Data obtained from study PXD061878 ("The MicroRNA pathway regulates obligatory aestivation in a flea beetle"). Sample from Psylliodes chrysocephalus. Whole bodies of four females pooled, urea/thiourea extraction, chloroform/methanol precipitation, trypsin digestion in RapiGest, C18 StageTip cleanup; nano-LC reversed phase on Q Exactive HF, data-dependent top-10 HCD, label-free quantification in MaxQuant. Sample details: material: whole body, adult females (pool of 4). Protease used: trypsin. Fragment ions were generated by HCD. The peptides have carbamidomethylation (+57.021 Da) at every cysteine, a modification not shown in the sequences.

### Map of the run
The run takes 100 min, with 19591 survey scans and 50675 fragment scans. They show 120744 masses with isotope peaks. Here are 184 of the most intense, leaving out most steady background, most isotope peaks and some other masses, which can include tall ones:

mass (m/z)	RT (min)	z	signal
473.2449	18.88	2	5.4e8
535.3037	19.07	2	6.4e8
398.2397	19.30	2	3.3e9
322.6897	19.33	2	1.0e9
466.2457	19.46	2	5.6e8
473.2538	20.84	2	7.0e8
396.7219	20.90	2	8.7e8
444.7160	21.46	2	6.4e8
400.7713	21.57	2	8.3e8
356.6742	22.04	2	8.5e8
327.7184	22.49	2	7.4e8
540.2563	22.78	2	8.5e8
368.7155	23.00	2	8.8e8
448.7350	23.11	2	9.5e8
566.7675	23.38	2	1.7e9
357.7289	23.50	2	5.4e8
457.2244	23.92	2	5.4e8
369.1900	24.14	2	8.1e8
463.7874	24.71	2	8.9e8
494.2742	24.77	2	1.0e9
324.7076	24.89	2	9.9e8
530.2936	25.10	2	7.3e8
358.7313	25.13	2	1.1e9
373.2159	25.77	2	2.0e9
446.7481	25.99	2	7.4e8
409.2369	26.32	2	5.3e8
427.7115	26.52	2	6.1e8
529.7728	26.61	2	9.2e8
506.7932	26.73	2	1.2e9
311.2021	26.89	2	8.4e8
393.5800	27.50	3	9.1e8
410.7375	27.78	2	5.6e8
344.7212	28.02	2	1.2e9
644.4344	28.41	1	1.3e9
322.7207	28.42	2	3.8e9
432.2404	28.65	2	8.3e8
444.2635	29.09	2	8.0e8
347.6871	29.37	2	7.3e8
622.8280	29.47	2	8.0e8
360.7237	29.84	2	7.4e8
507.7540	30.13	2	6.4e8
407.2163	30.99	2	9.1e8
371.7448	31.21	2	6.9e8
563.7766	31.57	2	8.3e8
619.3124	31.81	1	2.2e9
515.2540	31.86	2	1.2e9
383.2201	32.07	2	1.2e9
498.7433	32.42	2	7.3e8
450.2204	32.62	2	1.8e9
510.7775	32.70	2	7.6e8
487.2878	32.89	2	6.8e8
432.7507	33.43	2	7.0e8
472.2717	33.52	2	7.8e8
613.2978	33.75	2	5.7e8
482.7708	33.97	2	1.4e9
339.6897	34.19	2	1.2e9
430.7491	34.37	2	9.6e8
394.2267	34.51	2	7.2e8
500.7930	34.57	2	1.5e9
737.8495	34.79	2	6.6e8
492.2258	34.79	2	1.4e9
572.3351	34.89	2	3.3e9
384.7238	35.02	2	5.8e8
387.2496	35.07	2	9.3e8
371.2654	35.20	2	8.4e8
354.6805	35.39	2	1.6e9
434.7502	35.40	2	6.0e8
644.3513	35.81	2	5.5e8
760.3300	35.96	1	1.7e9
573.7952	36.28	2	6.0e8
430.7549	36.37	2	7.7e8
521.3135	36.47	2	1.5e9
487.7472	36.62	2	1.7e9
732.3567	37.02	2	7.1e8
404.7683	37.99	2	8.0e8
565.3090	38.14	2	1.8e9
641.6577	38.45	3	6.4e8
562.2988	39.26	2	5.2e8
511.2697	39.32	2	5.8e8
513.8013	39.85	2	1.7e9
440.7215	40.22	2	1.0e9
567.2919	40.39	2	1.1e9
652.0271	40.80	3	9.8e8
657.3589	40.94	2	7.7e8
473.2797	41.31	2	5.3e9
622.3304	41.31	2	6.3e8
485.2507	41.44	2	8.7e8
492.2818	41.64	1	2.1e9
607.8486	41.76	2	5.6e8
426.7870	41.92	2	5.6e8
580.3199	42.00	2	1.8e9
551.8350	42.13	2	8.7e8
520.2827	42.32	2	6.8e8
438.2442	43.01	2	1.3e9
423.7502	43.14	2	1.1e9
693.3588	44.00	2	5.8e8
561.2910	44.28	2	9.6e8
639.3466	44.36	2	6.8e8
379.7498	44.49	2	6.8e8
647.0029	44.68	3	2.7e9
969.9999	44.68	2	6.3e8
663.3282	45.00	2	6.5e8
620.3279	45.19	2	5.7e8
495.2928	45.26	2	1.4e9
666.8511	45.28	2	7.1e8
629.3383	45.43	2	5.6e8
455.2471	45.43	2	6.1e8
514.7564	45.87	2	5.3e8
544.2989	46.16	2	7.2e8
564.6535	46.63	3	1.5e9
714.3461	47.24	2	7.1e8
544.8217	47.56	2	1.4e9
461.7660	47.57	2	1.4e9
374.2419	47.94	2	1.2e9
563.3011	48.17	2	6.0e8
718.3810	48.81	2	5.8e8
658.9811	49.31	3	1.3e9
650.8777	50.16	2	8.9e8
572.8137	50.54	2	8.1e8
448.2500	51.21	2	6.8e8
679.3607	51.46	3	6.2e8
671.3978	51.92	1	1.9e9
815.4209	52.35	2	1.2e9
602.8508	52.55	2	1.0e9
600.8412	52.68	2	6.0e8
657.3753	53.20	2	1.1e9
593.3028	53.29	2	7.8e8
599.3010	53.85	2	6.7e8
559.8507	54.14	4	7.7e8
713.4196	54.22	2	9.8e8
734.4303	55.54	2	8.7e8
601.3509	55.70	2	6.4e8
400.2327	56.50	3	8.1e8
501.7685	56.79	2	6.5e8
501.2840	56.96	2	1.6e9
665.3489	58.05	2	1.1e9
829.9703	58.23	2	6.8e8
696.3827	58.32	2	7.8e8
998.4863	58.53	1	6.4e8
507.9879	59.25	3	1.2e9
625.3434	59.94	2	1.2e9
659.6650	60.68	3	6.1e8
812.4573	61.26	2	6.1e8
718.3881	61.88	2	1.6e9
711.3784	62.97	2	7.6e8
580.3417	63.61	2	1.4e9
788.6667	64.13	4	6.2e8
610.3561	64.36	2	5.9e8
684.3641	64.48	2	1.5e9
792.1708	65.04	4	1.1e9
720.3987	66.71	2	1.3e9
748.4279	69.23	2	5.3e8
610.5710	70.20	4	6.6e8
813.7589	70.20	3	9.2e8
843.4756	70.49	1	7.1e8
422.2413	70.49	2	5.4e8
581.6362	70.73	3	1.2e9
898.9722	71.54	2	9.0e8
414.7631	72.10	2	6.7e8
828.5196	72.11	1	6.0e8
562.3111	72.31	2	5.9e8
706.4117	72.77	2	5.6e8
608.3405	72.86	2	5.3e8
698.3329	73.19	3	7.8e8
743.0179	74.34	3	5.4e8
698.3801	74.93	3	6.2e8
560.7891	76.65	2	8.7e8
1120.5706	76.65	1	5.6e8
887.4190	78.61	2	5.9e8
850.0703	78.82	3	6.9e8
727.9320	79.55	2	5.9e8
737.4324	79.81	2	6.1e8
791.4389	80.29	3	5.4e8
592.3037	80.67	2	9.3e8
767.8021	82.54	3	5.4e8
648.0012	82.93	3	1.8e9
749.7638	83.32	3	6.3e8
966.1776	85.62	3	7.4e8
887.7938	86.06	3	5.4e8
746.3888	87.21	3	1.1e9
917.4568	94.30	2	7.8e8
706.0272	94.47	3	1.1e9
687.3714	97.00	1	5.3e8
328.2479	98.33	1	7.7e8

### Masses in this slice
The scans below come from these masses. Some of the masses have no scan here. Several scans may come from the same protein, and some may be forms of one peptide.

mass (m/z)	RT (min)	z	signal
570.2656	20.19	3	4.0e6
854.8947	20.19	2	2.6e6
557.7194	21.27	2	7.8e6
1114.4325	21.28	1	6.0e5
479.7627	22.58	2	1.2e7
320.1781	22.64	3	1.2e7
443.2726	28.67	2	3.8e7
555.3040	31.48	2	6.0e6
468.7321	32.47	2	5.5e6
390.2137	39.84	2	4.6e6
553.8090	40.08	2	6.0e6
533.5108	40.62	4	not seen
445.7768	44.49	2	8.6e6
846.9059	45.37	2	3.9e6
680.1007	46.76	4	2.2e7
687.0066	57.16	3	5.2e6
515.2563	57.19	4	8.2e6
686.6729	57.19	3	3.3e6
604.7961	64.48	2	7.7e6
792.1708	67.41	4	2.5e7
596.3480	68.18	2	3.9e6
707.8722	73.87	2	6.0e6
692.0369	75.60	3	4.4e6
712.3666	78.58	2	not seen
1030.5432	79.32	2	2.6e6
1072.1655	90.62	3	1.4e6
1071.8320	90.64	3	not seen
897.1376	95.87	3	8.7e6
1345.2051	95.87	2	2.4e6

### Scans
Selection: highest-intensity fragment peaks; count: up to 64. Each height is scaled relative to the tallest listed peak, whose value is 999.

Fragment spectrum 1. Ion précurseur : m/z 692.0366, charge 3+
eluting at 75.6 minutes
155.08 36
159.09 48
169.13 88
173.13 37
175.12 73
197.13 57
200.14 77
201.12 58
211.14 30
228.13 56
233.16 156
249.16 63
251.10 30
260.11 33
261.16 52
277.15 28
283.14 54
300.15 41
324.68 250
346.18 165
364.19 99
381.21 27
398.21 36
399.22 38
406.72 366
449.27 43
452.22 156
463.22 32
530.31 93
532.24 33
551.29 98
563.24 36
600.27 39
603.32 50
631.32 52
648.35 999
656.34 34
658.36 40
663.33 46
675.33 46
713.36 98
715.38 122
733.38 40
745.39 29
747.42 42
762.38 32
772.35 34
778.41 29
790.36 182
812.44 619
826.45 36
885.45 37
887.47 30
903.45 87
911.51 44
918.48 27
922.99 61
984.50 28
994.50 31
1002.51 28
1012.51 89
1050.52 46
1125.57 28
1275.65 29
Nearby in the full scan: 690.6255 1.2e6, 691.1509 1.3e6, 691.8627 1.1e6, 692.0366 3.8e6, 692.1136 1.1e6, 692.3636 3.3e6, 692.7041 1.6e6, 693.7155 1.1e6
Proposed peptide: FIPSLTFEDIVPGQGAAGVR (confidence 90%)
From: L-2-hydroxyglutarate dehydrogenase, mitochondrial (PSYICH_LOCUS177, A0A9P0C852)
Peak annotations: 175.12: y1, 228.13: int. AGV, 233.16: a2, 261.16: b2, 283.14: int. PGQ, 398.21: y9-17^2, 399.22: int. PSLT, 406.72: y9^2, 530.31: y6, 658.36: y7, 675.33: int. PSLTFE, 715.38: y8, 812.44: y9, 911.51: y10, 1050.52: b9

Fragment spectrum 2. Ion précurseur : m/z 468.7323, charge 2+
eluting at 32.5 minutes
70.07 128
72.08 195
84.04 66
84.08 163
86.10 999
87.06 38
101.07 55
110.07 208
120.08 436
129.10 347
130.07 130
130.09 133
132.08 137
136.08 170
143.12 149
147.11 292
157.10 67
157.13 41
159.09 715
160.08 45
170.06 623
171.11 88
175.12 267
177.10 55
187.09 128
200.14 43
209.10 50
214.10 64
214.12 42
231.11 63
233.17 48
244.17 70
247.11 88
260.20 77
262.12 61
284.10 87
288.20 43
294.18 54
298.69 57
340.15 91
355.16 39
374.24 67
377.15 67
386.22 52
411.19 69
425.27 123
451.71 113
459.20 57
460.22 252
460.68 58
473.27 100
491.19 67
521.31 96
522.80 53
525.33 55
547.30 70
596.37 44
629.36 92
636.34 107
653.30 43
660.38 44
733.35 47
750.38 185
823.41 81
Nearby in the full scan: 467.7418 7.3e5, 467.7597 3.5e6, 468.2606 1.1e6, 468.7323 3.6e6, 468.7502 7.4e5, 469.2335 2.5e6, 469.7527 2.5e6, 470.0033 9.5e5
Proposed peptide: WNDFNIK (confidence 99%)
From: L-2-hydroxyglutarate dehydrogenase, mitochondrial (PSYICH_LOCUS177, A0A9P0C852)
Peak annotations: 84.08: immonium K-17, 86.10: immonium L/I, 87.06: immonium N, 120.08: immonium F, 129.10: y1-18, 130.09: y1-17, 147.11: y1, 159.09: immonium W, 260.20: y2, 262.12: int. FN, 284.10: b2-17, 374.24: y3, 377.15: int. NDF, 460.22: precursor-17^2, 491.19: int. NDFN, 521.31: y4, 636.34: y5, 733.35: y6-17, 750.38: y6

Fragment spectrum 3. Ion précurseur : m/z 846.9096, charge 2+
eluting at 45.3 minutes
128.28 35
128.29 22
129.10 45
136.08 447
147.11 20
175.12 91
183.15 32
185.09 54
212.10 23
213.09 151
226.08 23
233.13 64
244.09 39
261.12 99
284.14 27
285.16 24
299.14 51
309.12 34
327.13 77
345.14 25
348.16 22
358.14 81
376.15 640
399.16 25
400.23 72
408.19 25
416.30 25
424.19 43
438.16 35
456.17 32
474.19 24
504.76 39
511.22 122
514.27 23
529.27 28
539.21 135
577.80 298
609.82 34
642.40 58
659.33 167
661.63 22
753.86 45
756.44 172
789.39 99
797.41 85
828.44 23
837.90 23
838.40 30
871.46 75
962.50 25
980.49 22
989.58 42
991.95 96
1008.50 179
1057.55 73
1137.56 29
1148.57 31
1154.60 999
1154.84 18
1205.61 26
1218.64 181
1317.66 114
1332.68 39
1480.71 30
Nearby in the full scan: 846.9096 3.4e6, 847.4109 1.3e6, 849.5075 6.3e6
Proposed peptide: DPYYPWDNPELKR (confidence 90%)
From: NADH dehydrogenase [ubiquinone] 1 beta subcomplex subunit 8, mitochondrial (PSYICH_LOCUS11089, A0A9P0CZ06)
Peak annotations: 136.08: immonium Y, 175.12: y1, 185.09: a2, 212.10: int. NP, 213.09: b2, 233.13: int. PY-28, 261.12: int. PY, 284.14: int. PW, 327.13: int. DNP, 348.16: a3, 358.14: b3-18, 376.15: b3, 399.16: int. PWD, 416.30: y3, 424.19: int. PYY, 456.17: int. DNPE, 511.22: a4, 529.27: y8^2, 539.21: b4, 577.80: y9^2, 642.40: y5, 659.33: y10^2, 756.44: y6, 789.39: y12^2, 837.90: precursor-18^2, 838.40: precursor-17^2, 871.46: y7, 1057.55: y8, 1154.60: y9, 1317.66: y10, 1480.71: y11

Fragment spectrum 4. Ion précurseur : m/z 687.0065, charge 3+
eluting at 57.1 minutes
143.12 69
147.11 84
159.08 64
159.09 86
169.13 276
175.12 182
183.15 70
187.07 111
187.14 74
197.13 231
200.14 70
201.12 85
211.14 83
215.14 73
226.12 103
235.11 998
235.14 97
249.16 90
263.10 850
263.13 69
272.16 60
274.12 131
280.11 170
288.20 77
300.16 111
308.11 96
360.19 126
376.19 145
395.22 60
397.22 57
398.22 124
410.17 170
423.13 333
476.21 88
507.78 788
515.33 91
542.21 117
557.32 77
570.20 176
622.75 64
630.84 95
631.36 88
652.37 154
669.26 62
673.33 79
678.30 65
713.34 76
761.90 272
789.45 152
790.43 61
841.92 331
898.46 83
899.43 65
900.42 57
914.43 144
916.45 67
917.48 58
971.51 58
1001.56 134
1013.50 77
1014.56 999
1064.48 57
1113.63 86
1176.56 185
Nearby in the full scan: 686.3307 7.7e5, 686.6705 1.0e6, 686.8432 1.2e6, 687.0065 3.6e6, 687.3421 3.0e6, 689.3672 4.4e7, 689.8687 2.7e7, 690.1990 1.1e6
Proposed peptide: DFICFDFVPQHHNIIR with an M+1 precursor (confidence 99%)
From: Uncharacterized protein (PSYICH_LOCUS409, A0A9P0CEU0)
Peak annotations: 169.13: int. VP-28, 175.12: y1, 197.13: int. VP, 226.12: int. PQ, 235.11: a2, 263.10: b2, 274.12: int. IC, 280.11: int. CF-28, 288.20: y2, 308.11: int. CF, 376.19: b3, 410.17: int. FDF, 423.13: int. CFD, 507.78: y8^2, 515.33: y4, 557.32: y9^2, 570.20: int. CFDF, 761.90: y12^2, 789.45: y6, 841.92: y13^2, 898.46: y14^2, 1014.56: y8, 1113.63: y9

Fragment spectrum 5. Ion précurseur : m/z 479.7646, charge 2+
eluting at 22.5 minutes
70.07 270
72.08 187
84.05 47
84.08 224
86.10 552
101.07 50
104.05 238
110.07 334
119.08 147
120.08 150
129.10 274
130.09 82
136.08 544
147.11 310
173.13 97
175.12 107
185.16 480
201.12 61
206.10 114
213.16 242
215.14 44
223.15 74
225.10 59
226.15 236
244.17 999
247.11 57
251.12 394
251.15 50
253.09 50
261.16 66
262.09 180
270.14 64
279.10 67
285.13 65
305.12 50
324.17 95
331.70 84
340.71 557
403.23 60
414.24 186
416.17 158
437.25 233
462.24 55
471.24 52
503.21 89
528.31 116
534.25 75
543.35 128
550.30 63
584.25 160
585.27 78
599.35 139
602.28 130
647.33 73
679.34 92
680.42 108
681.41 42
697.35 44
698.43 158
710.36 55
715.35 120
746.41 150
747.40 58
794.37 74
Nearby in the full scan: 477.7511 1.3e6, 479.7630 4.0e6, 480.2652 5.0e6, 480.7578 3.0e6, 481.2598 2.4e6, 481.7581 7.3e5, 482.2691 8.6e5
Proposed peptide: MFHSVIPK (confidence 99%)
From: NADH dehydrogenase [ubiquinone] 1 beta subcomplex subunit 8, mitochondrial (PSYICH_LOCUS11089, A0A9P0CZ06)
Peak annotations: 70.07: immonium P, 72.08: immonium V, 84.08: immonium K-17, 86.10: immonium L/I, 104.05: immonium M, 110.07: immonium H, 120.08: immonium F, 129.10: y1-18, 130.09: y1-17, 147.11: y1, 185.16: int. VI-28, 213.16: int. VI, 225.10: int. HS, 226.15: y2-18, 244.17: y2, 251.12: a2, 285.13: int. FH, 324.17: int. HSV, 331.70: y6-18^2, 340.71: y6^2, 414.24: y7^2, 416.17: b3, 437.25: int. HSVI, 503.21: b4, 543.35: y5, 602.28: b5, 697.35: b6-18, 715.35: b6

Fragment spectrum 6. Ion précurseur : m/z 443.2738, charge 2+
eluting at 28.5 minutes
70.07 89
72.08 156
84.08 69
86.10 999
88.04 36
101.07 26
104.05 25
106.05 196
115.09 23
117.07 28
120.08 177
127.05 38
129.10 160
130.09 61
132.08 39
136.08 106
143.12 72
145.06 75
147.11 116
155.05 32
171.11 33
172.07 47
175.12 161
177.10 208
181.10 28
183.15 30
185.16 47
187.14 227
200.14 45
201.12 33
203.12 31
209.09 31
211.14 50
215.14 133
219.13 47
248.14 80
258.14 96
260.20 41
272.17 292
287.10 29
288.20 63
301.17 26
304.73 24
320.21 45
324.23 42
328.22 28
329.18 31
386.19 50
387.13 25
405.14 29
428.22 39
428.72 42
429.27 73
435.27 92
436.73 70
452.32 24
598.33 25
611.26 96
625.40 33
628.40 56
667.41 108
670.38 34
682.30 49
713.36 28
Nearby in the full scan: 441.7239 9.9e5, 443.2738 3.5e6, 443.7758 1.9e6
Proposed peptide: no reliable match

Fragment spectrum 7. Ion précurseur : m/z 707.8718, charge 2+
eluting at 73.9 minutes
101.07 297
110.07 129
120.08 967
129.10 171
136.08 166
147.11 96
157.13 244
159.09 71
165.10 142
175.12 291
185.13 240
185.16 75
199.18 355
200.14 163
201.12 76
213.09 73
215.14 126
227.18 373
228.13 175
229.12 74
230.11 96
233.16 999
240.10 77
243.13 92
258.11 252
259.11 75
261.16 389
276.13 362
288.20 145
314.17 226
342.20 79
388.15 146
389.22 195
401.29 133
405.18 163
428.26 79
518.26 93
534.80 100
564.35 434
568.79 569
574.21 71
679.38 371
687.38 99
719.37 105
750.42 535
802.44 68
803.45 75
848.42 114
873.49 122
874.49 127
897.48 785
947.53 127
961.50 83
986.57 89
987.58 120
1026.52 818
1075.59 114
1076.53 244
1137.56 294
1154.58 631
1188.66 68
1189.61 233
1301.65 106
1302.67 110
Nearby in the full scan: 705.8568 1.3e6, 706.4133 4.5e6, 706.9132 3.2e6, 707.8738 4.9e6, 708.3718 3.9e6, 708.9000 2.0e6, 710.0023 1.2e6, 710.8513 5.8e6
Proposed peptide: IFQEFADYILR (confidence 99%)
From: Aldehyde dehydrogenase domain-containing protein (PSYICH_LOCUS13469, A0A9P0GKT8)
Peak annotations: 101.07: immonium Q, 120.08: immonium F, 136.08: immonium Y, 175.12: y1, 230.11: int. QE-28, 233.16: a2, 240.10: int. QE-18, 258.11: int. QE, 261.16: b2, 276.13: int. FQ, 288.20: y2, 389.22: b3, 401.29: y3, 405.18: int. FQE, 518.26: b4, 564.35: y4, 568.79: y9-18^2, 679.38: y5, 750.42: y6, 897.48: y7, 1026.52: y8, 1137.56: y9-17, 1154.58: y9, 1301.65: y10
Another precursor seems to contribute: ILIDIEGLSWEK [z=2] - 147.11: y1, 227.18: b2, 719.37: y6, 848.42: y7, 961.50: y8, 1076.53: y9, 1189.61: y10

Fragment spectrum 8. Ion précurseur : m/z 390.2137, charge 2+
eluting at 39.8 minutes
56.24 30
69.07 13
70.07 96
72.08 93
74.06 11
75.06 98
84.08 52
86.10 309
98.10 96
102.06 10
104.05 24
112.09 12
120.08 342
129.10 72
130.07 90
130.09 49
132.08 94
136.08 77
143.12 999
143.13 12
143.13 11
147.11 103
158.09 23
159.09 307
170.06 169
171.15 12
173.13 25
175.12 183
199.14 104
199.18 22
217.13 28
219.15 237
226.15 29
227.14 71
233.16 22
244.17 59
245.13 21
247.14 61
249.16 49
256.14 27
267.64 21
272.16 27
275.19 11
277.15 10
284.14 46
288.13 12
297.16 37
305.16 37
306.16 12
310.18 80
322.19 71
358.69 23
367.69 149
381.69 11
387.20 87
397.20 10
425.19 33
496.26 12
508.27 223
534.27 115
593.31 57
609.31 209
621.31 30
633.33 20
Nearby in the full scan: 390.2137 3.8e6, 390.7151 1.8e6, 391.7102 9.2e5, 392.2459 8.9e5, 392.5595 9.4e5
Proposed peptide: unknown

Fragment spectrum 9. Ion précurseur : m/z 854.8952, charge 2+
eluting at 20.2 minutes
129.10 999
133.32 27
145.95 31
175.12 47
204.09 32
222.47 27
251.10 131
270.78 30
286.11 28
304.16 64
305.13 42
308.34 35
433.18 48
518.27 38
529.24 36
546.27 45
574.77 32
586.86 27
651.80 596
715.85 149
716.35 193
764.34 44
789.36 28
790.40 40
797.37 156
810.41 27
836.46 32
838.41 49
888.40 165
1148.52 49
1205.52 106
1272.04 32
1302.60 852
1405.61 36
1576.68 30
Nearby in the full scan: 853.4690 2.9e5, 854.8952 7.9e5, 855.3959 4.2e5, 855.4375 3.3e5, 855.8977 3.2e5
Proposed peptide: DYKPGPYPQTEEER (confidence 99%)
From: NADH dehydrogenase [ubiquinone] 1 beta subcomplex subunit 8, mitochondrial (PSYICH_LOCUS11089, A0A9P0CZ06)
Peak annotations: 175.12: y1, 251.10: a2, 304.16: y2, 574.77: y9^2, 651.80: y11^2, 715.85: y12^2, 716.35: y12^2 isotope, 797.37: y13^2, 888.40: y7, 1148.52: y9, 1205.52: y10, 1302.60: y11, 1405.61: b12

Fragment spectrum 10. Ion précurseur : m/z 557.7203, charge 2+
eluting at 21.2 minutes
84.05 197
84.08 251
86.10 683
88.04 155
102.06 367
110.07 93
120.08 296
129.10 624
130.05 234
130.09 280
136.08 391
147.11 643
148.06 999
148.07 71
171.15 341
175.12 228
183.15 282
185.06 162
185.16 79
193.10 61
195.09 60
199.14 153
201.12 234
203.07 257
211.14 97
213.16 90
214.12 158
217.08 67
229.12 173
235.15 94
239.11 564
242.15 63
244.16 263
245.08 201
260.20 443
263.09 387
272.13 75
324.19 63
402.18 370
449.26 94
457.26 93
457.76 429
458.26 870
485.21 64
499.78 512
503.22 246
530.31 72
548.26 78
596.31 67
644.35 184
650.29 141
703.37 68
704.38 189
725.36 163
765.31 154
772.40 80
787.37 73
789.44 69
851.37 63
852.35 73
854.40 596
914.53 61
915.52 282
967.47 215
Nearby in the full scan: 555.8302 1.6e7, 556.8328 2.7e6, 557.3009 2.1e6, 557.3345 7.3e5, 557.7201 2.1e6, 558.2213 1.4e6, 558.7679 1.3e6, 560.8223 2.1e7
Proposed peptide: THYTFDSDE (confidence 99%)
From: NADH dehydrogenase [ubiquinone] 1 beta subcomplex subunit 8, mitochondrial (PSYICH_LOCUS11089, A0A9P0CZ06)
Peak annotations: 84.05: immonium E-18, 88.04: immonium D, 102.06: immonium E, 110.07: immonium H, 120.08: immonium F, 130.05: y1-18, 136.08: immonium Y, 148.06: y1, 239.11: b2, 245.08: y2-18, 263.09: y2, 402.18: b3, 485.21: b4-18, 503.22: b4, 650.29: b5, 765.31: b6, 852.35: b7

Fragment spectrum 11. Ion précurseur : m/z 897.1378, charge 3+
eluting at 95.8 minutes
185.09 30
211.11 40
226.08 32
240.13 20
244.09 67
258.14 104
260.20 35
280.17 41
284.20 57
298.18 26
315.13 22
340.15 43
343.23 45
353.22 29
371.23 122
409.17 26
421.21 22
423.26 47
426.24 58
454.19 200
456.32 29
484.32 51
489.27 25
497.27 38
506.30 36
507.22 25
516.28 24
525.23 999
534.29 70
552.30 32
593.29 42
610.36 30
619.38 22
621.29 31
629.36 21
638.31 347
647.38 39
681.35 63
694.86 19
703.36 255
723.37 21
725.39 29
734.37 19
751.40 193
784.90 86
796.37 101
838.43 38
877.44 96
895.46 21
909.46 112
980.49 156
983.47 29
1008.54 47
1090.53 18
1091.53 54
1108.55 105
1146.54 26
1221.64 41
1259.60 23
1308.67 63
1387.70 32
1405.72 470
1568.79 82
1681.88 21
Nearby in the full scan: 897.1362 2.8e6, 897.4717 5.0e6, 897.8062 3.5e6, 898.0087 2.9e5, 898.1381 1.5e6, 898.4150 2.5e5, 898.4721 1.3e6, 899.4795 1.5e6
Proposed peptide: [Gln->pyro-Glu]-QVENALLSGLLYPSLQALDEEYLK (confidence 99%)
From: Tyrosine--tRNA ligase (PSYICH_LOCUS5367, A0A9P0CUH9)
Peak annotations: 185.09: int. PS, 211.11: b2, 226.08: int. EN-18, 240.13: int. LSG-18, 244.09: int. EN, 258.14: int. LSG, 260.20: y2, 280.17: int. PSL-18, 284.20: int. GLL, 298.18: int. PSL, 315.13: int. ENA, 340.15: b3, 371.23: int. LLSG, 423.26: y3, 454.19: b4, 497.27: int. PSLQA, 507.22: b5-18, 525.23: b5, 534.29: y4-18, 552.30: y4, 610.36: int. PSLQAL, 621.29: b6-17, 638.31: b6, 681.35: y5, 694.86: y12-17^2, 703.36: y12^2, 734.37: b7-17, 751.40: b7, 784.90: y13^2, 796.37: y6, 838.43: b8, 877.44: b9-18, 895.46: b9, 909.46: y7, 980.49: y8, 1008.54: b10, 1090.53: y9-18, 1091.53: y9-17, 1108.55: y9, 1221.64: y10, 1308.67: y11, 1387.70: y12-18, 1405.72: y12, 1568.79: y13, 1681.88: y14

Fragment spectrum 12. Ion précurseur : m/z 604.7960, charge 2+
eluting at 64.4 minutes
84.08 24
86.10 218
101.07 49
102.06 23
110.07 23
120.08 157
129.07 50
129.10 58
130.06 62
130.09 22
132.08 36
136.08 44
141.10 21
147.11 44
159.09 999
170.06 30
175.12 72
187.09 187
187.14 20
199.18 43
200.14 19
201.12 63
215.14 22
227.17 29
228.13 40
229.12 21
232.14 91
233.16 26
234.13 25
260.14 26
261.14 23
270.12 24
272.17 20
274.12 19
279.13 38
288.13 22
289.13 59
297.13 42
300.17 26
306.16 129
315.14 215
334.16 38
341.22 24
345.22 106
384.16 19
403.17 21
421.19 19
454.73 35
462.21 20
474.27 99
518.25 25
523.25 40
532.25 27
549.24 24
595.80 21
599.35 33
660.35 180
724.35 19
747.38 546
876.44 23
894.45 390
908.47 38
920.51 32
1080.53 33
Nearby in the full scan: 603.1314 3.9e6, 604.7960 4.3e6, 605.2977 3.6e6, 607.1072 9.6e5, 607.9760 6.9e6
Proposed peptide: GAWFSWELGR (confidence 99%)
From: Uncharacterized protein (PSYICH_LOCUS409, A0A9P0CEU0)
Peak annotations: 86.10: immonium L/I, 101.07: a2, 102.06: immonium E, 120.08: immonium F, 129.07: b2, 159.09: immonium W, 175.12: y1, 232.14: y2, 274.12: int. SW, 297.13: b3-18, 306.16: int. WF-28, 315.14: b3, 334.16: int. WF, 345.22: y3, 421.19: int. WFS, 462.21: b4, 474.27: y4, 532.25: y8-17^2, 549.24: b5, 660.35: y5, 747.38: y6, 876.44: y7-18, 894.45: y7, 1080.53: y8

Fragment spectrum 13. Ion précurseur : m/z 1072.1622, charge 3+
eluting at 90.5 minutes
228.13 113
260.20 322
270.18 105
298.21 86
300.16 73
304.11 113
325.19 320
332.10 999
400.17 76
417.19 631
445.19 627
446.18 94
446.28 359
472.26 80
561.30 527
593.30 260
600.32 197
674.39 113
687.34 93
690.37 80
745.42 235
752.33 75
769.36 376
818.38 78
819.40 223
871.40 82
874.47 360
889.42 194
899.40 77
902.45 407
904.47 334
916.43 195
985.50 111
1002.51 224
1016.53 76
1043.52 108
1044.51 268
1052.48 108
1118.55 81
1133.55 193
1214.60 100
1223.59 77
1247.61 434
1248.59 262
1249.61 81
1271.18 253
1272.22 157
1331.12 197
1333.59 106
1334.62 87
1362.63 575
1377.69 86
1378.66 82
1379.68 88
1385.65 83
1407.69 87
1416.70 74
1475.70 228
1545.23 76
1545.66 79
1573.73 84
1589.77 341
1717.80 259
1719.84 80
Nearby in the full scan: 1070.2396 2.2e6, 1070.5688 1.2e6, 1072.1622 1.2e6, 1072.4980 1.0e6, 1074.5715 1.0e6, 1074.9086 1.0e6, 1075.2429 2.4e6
Proposed peptide: GCNIPNIFQSMAYGANLDNMQEALDWLK with an M+1 precursor (confidence 95%)
From: Aldehyde dehydrogenase domain-containing protein (PSYICH_LOCUS13469, A0A9P0GKT8)
Peak annotations: 228.13: int. NI, 260.20: y2, 300.16: int. ALD, 304.11: a3, 325.19: int. NIP, 332.10: b3, 417.19: a4, 445.19: b4, 446.28: y3, 472.26: int. PNIF, 561.30: y4, 600.32: int. PNIFQ, 674.39: y5, 687.34: int. PNIFQS, 745.42: y6, 752.33: b7-17, 769.36: b7, 874.47: y7, 899.40: b8-17, 916.43: b8, 985.50: y8-17, 1002.51: y8, 1044.51: b9, 1133.55: y9, 1247.61: y10, 1333.59: b12, 1362.63: y11, 1475.70: y12, 1589.77: y13, 1717.80: y15

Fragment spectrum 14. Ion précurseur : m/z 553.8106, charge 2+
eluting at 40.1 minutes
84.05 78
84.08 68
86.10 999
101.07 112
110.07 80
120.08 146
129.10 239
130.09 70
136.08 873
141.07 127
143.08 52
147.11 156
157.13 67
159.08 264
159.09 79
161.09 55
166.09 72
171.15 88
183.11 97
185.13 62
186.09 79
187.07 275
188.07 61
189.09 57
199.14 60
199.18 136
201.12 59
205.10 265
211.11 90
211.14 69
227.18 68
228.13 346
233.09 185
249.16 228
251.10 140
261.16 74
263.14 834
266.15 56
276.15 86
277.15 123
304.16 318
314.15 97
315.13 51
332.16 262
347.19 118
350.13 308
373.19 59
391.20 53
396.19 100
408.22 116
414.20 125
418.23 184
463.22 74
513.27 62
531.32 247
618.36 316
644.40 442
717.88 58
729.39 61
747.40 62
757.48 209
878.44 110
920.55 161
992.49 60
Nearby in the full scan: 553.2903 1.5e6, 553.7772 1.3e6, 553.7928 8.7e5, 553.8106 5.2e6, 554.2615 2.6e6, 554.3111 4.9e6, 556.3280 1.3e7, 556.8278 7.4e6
Proposed peptide: GEYLILAAEK (confidence 99%)
From: L-2-hydroxyglutarate dehydrogenase, mitochondrial (PSYICH_LOCUS177, A0A9P0C852)
Peak annotations: 84.05: immonium E-18, 84.08: immonium K-17, 86.10: immonium L/I, 129.10: y1-18, 130.09: y1-17, 136.08: immonium Y, 143.08: int. AA, 147.11: y1, 157.13: int. LA-28, 159.08: a2, 185.13: int. LA, 187.07: b2, 199.18: int. LI-28, 227.18: int. LI, 249.16: int. YL-28, 276.15: y2, 277.15: int. YL, 347.19: y3, 350.13: b3, 418.23: y4, 463.22: b4, 531.32: y5, 644.40: y6, 757.48: y7, 920.55: y8

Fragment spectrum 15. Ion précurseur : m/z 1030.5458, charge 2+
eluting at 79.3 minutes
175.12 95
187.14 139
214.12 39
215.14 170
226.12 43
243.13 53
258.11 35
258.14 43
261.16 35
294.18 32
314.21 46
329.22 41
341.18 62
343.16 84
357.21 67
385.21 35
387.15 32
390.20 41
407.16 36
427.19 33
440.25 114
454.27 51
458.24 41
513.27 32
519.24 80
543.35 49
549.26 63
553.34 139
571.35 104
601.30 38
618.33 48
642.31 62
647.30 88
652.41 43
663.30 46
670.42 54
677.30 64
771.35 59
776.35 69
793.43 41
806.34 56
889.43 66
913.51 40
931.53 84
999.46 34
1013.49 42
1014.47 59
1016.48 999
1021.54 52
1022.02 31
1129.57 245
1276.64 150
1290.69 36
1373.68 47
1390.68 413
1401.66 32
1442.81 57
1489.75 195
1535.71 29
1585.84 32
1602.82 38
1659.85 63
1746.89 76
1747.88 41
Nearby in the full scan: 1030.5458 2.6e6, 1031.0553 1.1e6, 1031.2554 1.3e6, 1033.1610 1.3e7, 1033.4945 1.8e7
Proposed peptide: TIVSGLVNFIPIEQMQDR (confidence 99%)
From: Tyrosine--tRNA ligase (PSYICH_LOCUS5367, A0A9P0CUH9)
Peak annotations: 175.12: y1, 187.14: a2, 214.12: int. VN, 215.14: b2, 243.13: int. IE, 258.11: int. EQ, 258.14: int. SGL, 314.21: b3, 357.21: int. IVSG, 440.25: b5-18, 543.35: a6, 553.34: b6-18, 571.35: b6, 670.42: b7, 677.30: y5, 806.34: y6, 913.51: b9-18, 931.53: b9, 999.46: y8-17, 1016.48: y8, 1021.54: precursor-18^2, 1022.02: precursor-17^2, 1129.57: y9, 1276.64: y10, 1390.68: y11, 1489.75: y12, 1602.82: y13, 1659.85: y14, 1746.89: y15

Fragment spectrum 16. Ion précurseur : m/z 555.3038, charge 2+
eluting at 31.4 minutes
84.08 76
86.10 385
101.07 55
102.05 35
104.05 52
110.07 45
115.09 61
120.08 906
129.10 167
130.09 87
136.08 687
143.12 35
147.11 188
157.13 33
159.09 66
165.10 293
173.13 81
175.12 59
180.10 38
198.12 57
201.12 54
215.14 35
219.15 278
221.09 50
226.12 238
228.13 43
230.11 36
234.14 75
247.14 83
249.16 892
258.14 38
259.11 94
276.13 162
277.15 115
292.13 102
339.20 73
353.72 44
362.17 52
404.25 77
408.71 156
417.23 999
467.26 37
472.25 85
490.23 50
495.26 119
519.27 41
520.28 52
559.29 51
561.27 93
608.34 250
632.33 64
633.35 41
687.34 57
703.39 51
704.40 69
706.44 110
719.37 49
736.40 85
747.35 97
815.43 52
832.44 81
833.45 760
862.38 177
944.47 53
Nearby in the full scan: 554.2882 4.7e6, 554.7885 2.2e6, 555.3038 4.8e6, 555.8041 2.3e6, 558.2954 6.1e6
Proposed peptide: YLPQLGYQK (confidence 99%)
From: Tyrosine--tRNA ligase (PSYICH_LOCUS5367, A0A9P0CUH9)
Peak annotations: 84.08: immonium K-17, 86.10: immonium L/I, 101.07: immonium Q, 129.10: y1-18, 130.09: y1-17, 136.08: immonium Y, 147.11: y1, 198.12: int. PQ-28, 221.09: int. GY, 226.12: int. PQ, 249.16: a2, 258.14: y2-17, 277.15: b2, 292.13: int. YQ, 339.20: int. LPQ, 408.71: y7-17^2, 417.23: y7^2, 495.26: y4, 559.29: int. PQLGY, 608.34: y5, 687.34: int. PQLGYQ, 719.37: y6-17, 736.40: y6, 833.45: y7
Another precursor seems to contribute: VFDWANNSR [z=2] - 175.12: y1, 247.14: b2, 362.17: b3, 490.23: y4, 561.27: y5, 747.35: y6, 862.38: y7

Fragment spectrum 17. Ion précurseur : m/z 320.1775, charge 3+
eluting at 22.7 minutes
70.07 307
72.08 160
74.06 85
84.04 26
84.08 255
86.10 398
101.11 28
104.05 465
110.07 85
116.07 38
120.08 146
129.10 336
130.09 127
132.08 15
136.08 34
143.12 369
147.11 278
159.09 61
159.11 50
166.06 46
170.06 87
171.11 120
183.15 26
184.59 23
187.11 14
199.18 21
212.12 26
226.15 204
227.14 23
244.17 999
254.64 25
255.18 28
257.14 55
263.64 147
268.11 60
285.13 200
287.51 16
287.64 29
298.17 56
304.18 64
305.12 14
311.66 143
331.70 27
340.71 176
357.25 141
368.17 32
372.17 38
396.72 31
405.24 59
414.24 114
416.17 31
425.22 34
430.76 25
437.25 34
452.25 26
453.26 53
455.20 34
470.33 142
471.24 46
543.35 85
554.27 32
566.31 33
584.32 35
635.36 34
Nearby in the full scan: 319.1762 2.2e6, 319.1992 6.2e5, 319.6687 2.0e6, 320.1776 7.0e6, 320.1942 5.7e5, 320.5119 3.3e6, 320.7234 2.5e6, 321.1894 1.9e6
Same neutral mass as scan 5, in a different charge state and at about the same time. The peaks in common include scan 5's b3, y1, y2, y5, y6^2 and y7^2.
Proposed peptide: MFHSVIPK (confidence 99%)
From: NADH dehydrogenase [ubiquinone] 1 beta subcomplex subunit 8, mitochondrial (PSYICH_LOCUS11089, A0A9P0CZ06)
Peak annotations: 70.07: immonium P, 72.08: immonium V, 74.06: y1^2, 84.08: immonium K-17, 86.10: immonium L/I, 101.11: immonium K, 104.05: immonium M, 110.07: immonium H, 120.08: immonium F, 129.10: y1-18, 130.09: y1-17, 147.11: y1, 159.11: int. SV-28, 187.11: int. SV, 226.15: y2-18, 227.14: y2-17, 244.17: y2, 257.14: int. FH-28, 285.13: int. FH, 331.70: y6-18^2, 340.71: y6^2, 357.25: y3, 372.17: int. FHS, 405.24: y7-18^2, 414.24: y7^2, 416.17: b3, 437.25: int. HSVI, 471.24: int. FHSV, 543.35: y5

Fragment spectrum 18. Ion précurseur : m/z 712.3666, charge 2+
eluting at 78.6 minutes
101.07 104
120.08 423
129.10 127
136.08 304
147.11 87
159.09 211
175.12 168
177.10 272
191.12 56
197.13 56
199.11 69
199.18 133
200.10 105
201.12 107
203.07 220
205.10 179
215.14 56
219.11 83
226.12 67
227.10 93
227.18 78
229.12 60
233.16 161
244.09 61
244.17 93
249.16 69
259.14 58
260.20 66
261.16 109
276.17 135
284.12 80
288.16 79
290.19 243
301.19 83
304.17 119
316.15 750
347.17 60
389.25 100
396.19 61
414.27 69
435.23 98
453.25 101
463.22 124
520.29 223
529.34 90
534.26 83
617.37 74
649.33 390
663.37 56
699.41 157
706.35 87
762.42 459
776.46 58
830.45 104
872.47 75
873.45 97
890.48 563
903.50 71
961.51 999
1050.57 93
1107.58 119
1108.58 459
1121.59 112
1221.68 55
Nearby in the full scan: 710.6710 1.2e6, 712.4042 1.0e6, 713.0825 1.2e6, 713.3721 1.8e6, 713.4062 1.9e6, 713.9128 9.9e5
Proposed peptide: SDLFAQLEMLTR (confidence 99%)
From: Aldehyde dehydrogenase domain-containing protein (PSYICH_LOCUS13469, A0A9P0GKT8)
Peak annotations: 101.07: immonium Q, 120.08: immonium F, 175.12: y1, 191.12: int. FA-28, 197.13: int. LT-18, 200.10: int. AQ, 201.12: int. DL-28, 203.07: b2, 215.14: int. LT, 219.11: int. FA, 229.12: int. DL, 233.16: int. LF-28, 259.14: y2-17, 261.16: int. LF, 276.17: y2, 288.16: a3, 316.15: b3, 347.17: int. FAQ, 389.25: y3, 435.23: a4, 463.22: b4, 520.29: y4, 534.26: b5, 649.33: y5, 762.42: y6, 872.47: y7-18, 873.45: y7-17, 890.48: y7, 961.51: y8, 1108.58: y9

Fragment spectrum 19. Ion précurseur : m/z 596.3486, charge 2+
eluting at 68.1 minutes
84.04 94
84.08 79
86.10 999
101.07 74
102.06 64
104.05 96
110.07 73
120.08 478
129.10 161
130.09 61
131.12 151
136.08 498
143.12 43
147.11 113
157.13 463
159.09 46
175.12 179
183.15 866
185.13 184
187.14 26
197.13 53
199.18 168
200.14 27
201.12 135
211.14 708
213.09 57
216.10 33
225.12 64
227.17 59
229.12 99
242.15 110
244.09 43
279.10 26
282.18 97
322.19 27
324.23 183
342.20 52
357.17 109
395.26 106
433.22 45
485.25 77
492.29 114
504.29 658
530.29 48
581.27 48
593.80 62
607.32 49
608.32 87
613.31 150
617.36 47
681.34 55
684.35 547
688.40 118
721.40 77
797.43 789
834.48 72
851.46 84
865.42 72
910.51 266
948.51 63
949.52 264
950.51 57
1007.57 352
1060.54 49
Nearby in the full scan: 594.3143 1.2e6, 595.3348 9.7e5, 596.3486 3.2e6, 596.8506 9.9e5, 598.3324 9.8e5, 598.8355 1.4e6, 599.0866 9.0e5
Proposed peptide: ALPLLAQYFR (confidence 99%)
From: Aldehyde dehydrogenase domain-containing protein (PSYICH_LOCUS13469, A0A9P0GKT8)
Peak annotations: 84.04: immonium Q-17, 86.10: immonium L/I, 101.07: immonium Q, 120.08: immonium F, 136.08: immonium Y, 157.13: a2, 175.12: y1, 183.15: int. LP-28, 185.13: b2, 199.18: int. LL-28, 211.14: int. LP, 227.17: int. LL, 282.18: b3, 322.19: y2, 324.23: int. LPL, 395.26: b4, 485.25: y3, 504.29: y8^2, 613.31: y4, 684.35: y5, 797.43: y6, 910.51: y7, 1007.57: y8
Another precursor seems to contribute: LQDLLDGFIR [z=2] - 242.15: b2, 357.17: b3, 492.29: y4, 607.32: y5, 948.51: y8

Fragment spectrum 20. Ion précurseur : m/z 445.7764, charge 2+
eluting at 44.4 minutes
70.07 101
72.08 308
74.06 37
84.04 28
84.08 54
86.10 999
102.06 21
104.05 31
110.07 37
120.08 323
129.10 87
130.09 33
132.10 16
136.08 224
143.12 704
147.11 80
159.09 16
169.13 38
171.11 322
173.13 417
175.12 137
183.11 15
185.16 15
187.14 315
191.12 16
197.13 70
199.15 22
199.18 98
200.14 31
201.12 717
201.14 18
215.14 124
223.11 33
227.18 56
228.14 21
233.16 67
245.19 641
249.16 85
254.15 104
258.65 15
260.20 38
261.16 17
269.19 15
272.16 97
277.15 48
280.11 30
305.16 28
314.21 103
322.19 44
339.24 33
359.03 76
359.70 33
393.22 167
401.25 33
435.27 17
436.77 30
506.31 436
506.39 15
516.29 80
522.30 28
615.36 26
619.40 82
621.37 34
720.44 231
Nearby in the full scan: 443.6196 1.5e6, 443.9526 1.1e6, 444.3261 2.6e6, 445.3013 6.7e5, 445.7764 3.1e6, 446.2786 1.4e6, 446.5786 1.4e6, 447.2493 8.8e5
Proposed peptide: AVTILAFR (confidence 99%)
From: Aldehyde dehydrogenase domain-containing protein (PSYICH_LOCUS13469, A0A9P0GKT8)
Peak annotations: 72.08: immonium V, 74.06: immonium T, 86.10: immonium L/I, 120.08: immonium F, 143.12: a2, 171.11: b2, 173.13: int. VT-28, 175.12: y1, 183.11: int. VT-18, 187.14: int. TI-28, 197.13: int. TI-18, 199.18: int. IL-28, 201.12: int. VT, 215.14: int. TI, 227.18: int. IL, 254.15: b3-18, 272.16: b3, 305.16: y2-17, 314.21: int. VTI, 322.19: y2, 393.22: y3, 436.77: precursor-18^2, 506.31: y4, 619.40: y5, 720.44: y6

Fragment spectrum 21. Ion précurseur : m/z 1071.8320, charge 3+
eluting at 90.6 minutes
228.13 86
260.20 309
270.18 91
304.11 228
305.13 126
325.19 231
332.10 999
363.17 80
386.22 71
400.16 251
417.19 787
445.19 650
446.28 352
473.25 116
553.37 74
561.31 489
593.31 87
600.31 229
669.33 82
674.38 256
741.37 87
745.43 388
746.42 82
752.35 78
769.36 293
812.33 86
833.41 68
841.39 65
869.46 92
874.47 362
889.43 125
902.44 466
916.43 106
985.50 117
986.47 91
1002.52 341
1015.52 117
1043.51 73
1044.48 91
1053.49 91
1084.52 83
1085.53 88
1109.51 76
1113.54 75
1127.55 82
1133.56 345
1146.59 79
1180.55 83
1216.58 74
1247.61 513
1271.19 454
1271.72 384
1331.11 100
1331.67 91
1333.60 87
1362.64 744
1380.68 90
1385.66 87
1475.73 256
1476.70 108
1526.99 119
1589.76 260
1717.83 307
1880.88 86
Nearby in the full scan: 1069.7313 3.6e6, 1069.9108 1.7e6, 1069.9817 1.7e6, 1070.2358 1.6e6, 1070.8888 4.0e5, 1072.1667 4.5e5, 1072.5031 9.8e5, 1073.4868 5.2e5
Proposed peptide: GCNIPNIFQSMAYGANLDNMQEALDWLK (confidence 99%)
From: Aldehyde dehydrogenase domain-containing protein (PSYICH_LOCUS13469, A0A9P0GKT8)
Peak annotations: 228.13: int. NI, 260.20: y2, 304.11: a3, 325.19: int. NIP, 332.10: b3, 363.17: int. FQS, 417.19: a4, 445.19: b4, 446.28: y3, 561.31: y4, 600.31: int. PNIFQ, 674.38: y5, 741.37: a7, 745.43: y6, 752.35: b7-17, 769.36: b7, 874.47: y7, 916.43: b8, 985.50: y8-17, 1002.52: y8, 1044.48: b9, 1133.56: y9, 1247.61: y10, 1333.60: b12, 1362.64: y11, 1475.73: y12, 1589.76: y13, 1717.83: y15, 1880.88: y16

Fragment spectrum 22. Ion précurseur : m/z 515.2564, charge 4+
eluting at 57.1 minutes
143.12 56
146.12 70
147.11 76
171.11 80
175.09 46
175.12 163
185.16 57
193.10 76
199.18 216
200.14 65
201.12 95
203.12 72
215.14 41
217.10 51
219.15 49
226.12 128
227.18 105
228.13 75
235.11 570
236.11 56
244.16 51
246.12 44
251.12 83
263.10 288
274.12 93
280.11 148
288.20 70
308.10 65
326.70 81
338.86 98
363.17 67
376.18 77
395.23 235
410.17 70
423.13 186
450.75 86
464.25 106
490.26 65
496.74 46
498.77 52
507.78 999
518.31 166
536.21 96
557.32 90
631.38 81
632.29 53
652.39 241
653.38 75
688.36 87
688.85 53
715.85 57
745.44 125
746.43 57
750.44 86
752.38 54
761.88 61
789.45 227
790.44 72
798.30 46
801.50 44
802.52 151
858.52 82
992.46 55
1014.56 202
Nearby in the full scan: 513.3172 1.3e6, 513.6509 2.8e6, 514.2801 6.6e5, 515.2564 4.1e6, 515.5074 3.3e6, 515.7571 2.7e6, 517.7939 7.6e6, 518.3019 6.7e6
Proposed peptide: DFICFDFVPQHHNIIR (confidence 99%)
From: Uncharacterized protein (PSYICH_LOCUS409, A0A9P0CEU0)
Peak annotations: 175.12: y1, 199.18: int. II-28, 200.14: int. NI-28, 226.12: int. PQ, 227.18: int. II, 228.13: int. NI, 235.11: a2, 246.12: int. IC-28, 263.10: b2, 274.12: int. IC, 288.20: y2, 326.70: y5^2, 338.86: y8^3, 376.18: b3, 395.23: y6^2, 423.13: int. CFD, 450.75: y7-17^2, 507.78: y8^2, 536.21: b4, 557.32: y9^2, 652.39: y5, 688.36: y11^2, 789.45: y6, 798.30: b6, 1014.56: y8

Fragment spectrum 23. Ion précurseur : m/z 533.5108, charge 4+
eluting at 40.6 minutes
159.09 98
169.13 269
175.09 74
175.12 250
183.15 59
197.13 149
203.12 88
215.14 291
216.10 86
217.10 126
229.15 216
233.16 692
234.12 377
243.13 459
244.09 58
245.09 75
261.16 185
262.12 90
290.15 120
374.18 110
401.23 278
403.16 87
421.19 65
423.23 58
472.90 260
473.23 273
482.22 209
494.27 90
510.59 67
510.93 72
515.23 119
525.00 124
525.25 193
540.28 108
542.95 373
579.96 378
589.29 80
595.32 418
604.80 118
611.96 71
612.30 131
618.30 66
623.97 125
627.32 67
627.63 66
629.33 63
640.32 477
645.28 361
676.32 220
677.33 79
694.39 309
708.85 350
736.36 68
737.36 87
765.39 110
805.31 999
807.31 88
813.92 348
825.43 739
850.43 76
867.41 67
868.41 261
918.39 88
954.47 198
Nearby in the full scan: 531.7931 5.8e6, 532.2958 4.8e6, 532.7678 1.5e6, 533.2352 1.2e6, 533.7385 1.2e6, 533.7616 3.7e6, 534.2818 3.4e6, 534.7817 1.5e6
Proposed peptide: NFNEPLHAEYDLIREDR (confidence 99%)
From: NADH dehydrogenase [ubiquinone] 1 beta subcomplex subunit 8, mitochondrial (PSYICH_LOCUS11089, A0A9P0CZ06)
Peak annotations: 175.12: y1, 234.12: a2, 245.09: b2-17, 262.12: b2, 290.15: y2, 401.23: y6^2, 472.90: y11^3, 473.23: y11^3 isotope, 510.59: y12^3, 510.93: y12^3 isotope, 540.28: y8^2, 542.95: y13^3, 604.80: y9^2, 623.97: y15^3, 640.32: y10^2, 708.85: y11^2, 765.39: y12^2, 813.92: y13^2
Another precursor seems to contribute: IEMVTAFTR [z=2] - 243.13: b2, 374.18: b3, 423.23: y3, 494.27: y4, 595.32: y5, 694.39: y6, 825.43: y7, 954.47: y8

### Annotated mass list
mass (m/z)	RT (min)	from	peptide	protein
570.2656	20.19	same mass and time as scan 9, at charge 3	DYKPGPYPQTEEER	NADH dehydrogenase [ubiquinone] 1 beta subcomplex subunit 8, mitochondrial (A0A9P0CZ06)
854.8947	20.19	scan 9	DYKPGPYPQTEEER	NADH dehydrogenase [ubiquinone] 1 beta subcomplex subunit 8, mitochondrial (A0A9P0CZ06)
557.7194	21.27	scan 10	THYTFDSDE	NADH dehydrogenase [ubiquinone] 1 beta subcomplex subunit 8, mitochondrial (A0A9P0CZ06)
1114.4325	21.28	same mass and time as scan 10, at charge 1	THYTFDSDE	NADH dehydrogenase [ubiquinone] 1 beta subcomplex subunit 8, mitochondrial (A0A9P0CZ06)
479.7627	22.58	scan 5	MFHSVIPK	NADH dehydrogenase [ubiquinone] 1 beta subcomplex subunit 8, mitochondrial (A0A9P0CZ06)
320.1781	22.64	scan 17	MFHSVIPK	NADH dehydrogenase [ubiquinone] 1 beta subcomplex subunit 8, mitochondrial (A0A9P0CZ06)
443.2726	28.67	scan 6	no label	-
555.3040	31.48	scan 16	YLPQLGYQK	Tyrosine--tRNA ligase (A0A9P0CUH9)
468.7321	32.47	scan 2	WNDFNIK	L-2-hydroxyglutarate dehydrogenase, mitochondrial (A0A9P0C852)
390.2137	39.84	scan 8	no label	-
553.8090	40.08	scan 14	GEYLILAAEK	L-2-hydroxyglutarate dehydrogenase, mitochondrial (A0A9P0C852)
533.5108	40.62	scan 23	NFNEPLHAEYDLIREDR	NADH dehydrogenase [ubiquinone] 1 beta subcomplex subunit 8, mitochondrial (A0A9P0CZ06)
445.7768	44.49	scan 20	AVTILAFR	Aldehyde dehydrogenase domain-containing protein (A0A9P0GKT8)
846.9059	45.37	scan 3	DPYYPWDNPELKR	NADH dehydrogenase [ubiquinone] 1 beta subcomplex subunit 8, mitochondrial (A0A9P0CZ06)
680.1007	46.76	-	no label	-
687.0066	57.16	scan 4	DFICFDFVPQHHNIIR with an M+1 precursor	Uncharacterized protein (A0A9P0CEU0)
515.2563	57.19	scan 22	DFICFDFVPQHHNIIR	Uncharacterized protein (A0A9P0CEU0)
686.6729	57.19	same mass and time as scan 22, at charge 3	DFICFDFVPQHHNIIR	Uncharacterized protein (A0A9P0CEU0)
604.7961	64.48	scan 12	GAWFSWELGR	Uncharacterized protein (A0A9P0CEU0)
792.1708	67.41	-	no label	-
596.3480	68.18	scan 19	ALPLLAQYFR	Aldehyde dehydrogenase domain-containing protein (A0A9P0GKT8)
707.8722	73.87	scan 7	IFQEFADYILR	Aldehyde dehydrogenase domain-containing protein (A0A9P0GKT8)
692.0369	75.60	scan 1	FIPSLTFEDIVPGQGAAGVR	L-2-hydroxyglutarate dehydrogenase, mitochondrial (A0A9P0C852)
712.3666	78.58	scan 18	SDLFAQLEMLTR	Aldehyde dehydrogenase domain-containing protein (A0A9P0GKT8)
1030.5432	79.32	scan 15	TIVSGLVNFIPIEQMQDR	Tyrosine--tRNA ligase (A0A9P0CUH9)
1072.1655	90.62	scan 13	GCNIPNIFQSMAYGANLDNMQEALDWLK with an M+1 precursor	Aldehyde dehydrogenase domain-containing protein (A0A9P0GKT8)
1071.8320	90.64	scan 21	GCNIPNIFQSMAYGANLDNMQEALDWLK	Aldehyde dehydrogenase domain-containing protein (A0A9P0GKT8)
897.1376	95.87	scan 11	[Gln->pyro-Glu]-QVENALLSGLLYPSLQALDEEYLK	Tyrosine--tRNA ligase (A0A9P0CUH9)
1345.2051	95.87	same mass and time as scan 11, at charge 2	[Gln->pyro-Glu]-QVENALLSGLLYPSLQALDEEYLK	Tyrosine--tRNA ligase (A0A9P0CUH9)

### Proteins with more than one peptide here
- Scans 1, 2 and 14: 3 peptides of L-2-hydroxyglutarate dehydrogenase, mitochondrial (PSYICH_LOCUS177, A0A9P0C852). These scans cover residues 262-271, 319-325 and 367-386 of its 460 residues.
- Scans 3, 5, 9, 10, 17 and 23: 5 peptides of NADH dehydrogenase [ubiquinone] 1 beta subcomplex subunit 8, mitochondrial (PSYICH_LOCUS11089, A0A9P0CZ06). These scans cover residues 32-45, 84-113, 150-157 and 165-173 of its 173 residues.
- Scans 4, 12 and 22: 2 peptides of Uncharacterized protein (PSYICH_LOCUS409, A0A9P0CEU0). These scans cover residues 33-42 and 344-359 of its 613 residues.
- Scans 7, 13, 18, 19, 20 and 21: 5 peptides of Aldehyde dehydrogenase domain-containing protein (PSYICH_LOCUS13469, A0A9P0GKT8). These scans cover residues 9-36, 116-127, 138-147, 404-411 and 534-544 of its 717 residues.
- Scans 11, 15 and 16: 3 peptides of Tyrosine--tRNA ligase (PSYICH_LOCUS5367, A0A9P0CUH9). These scans cover residues 157-180, 200-208 and 403-420 of its 530 residues.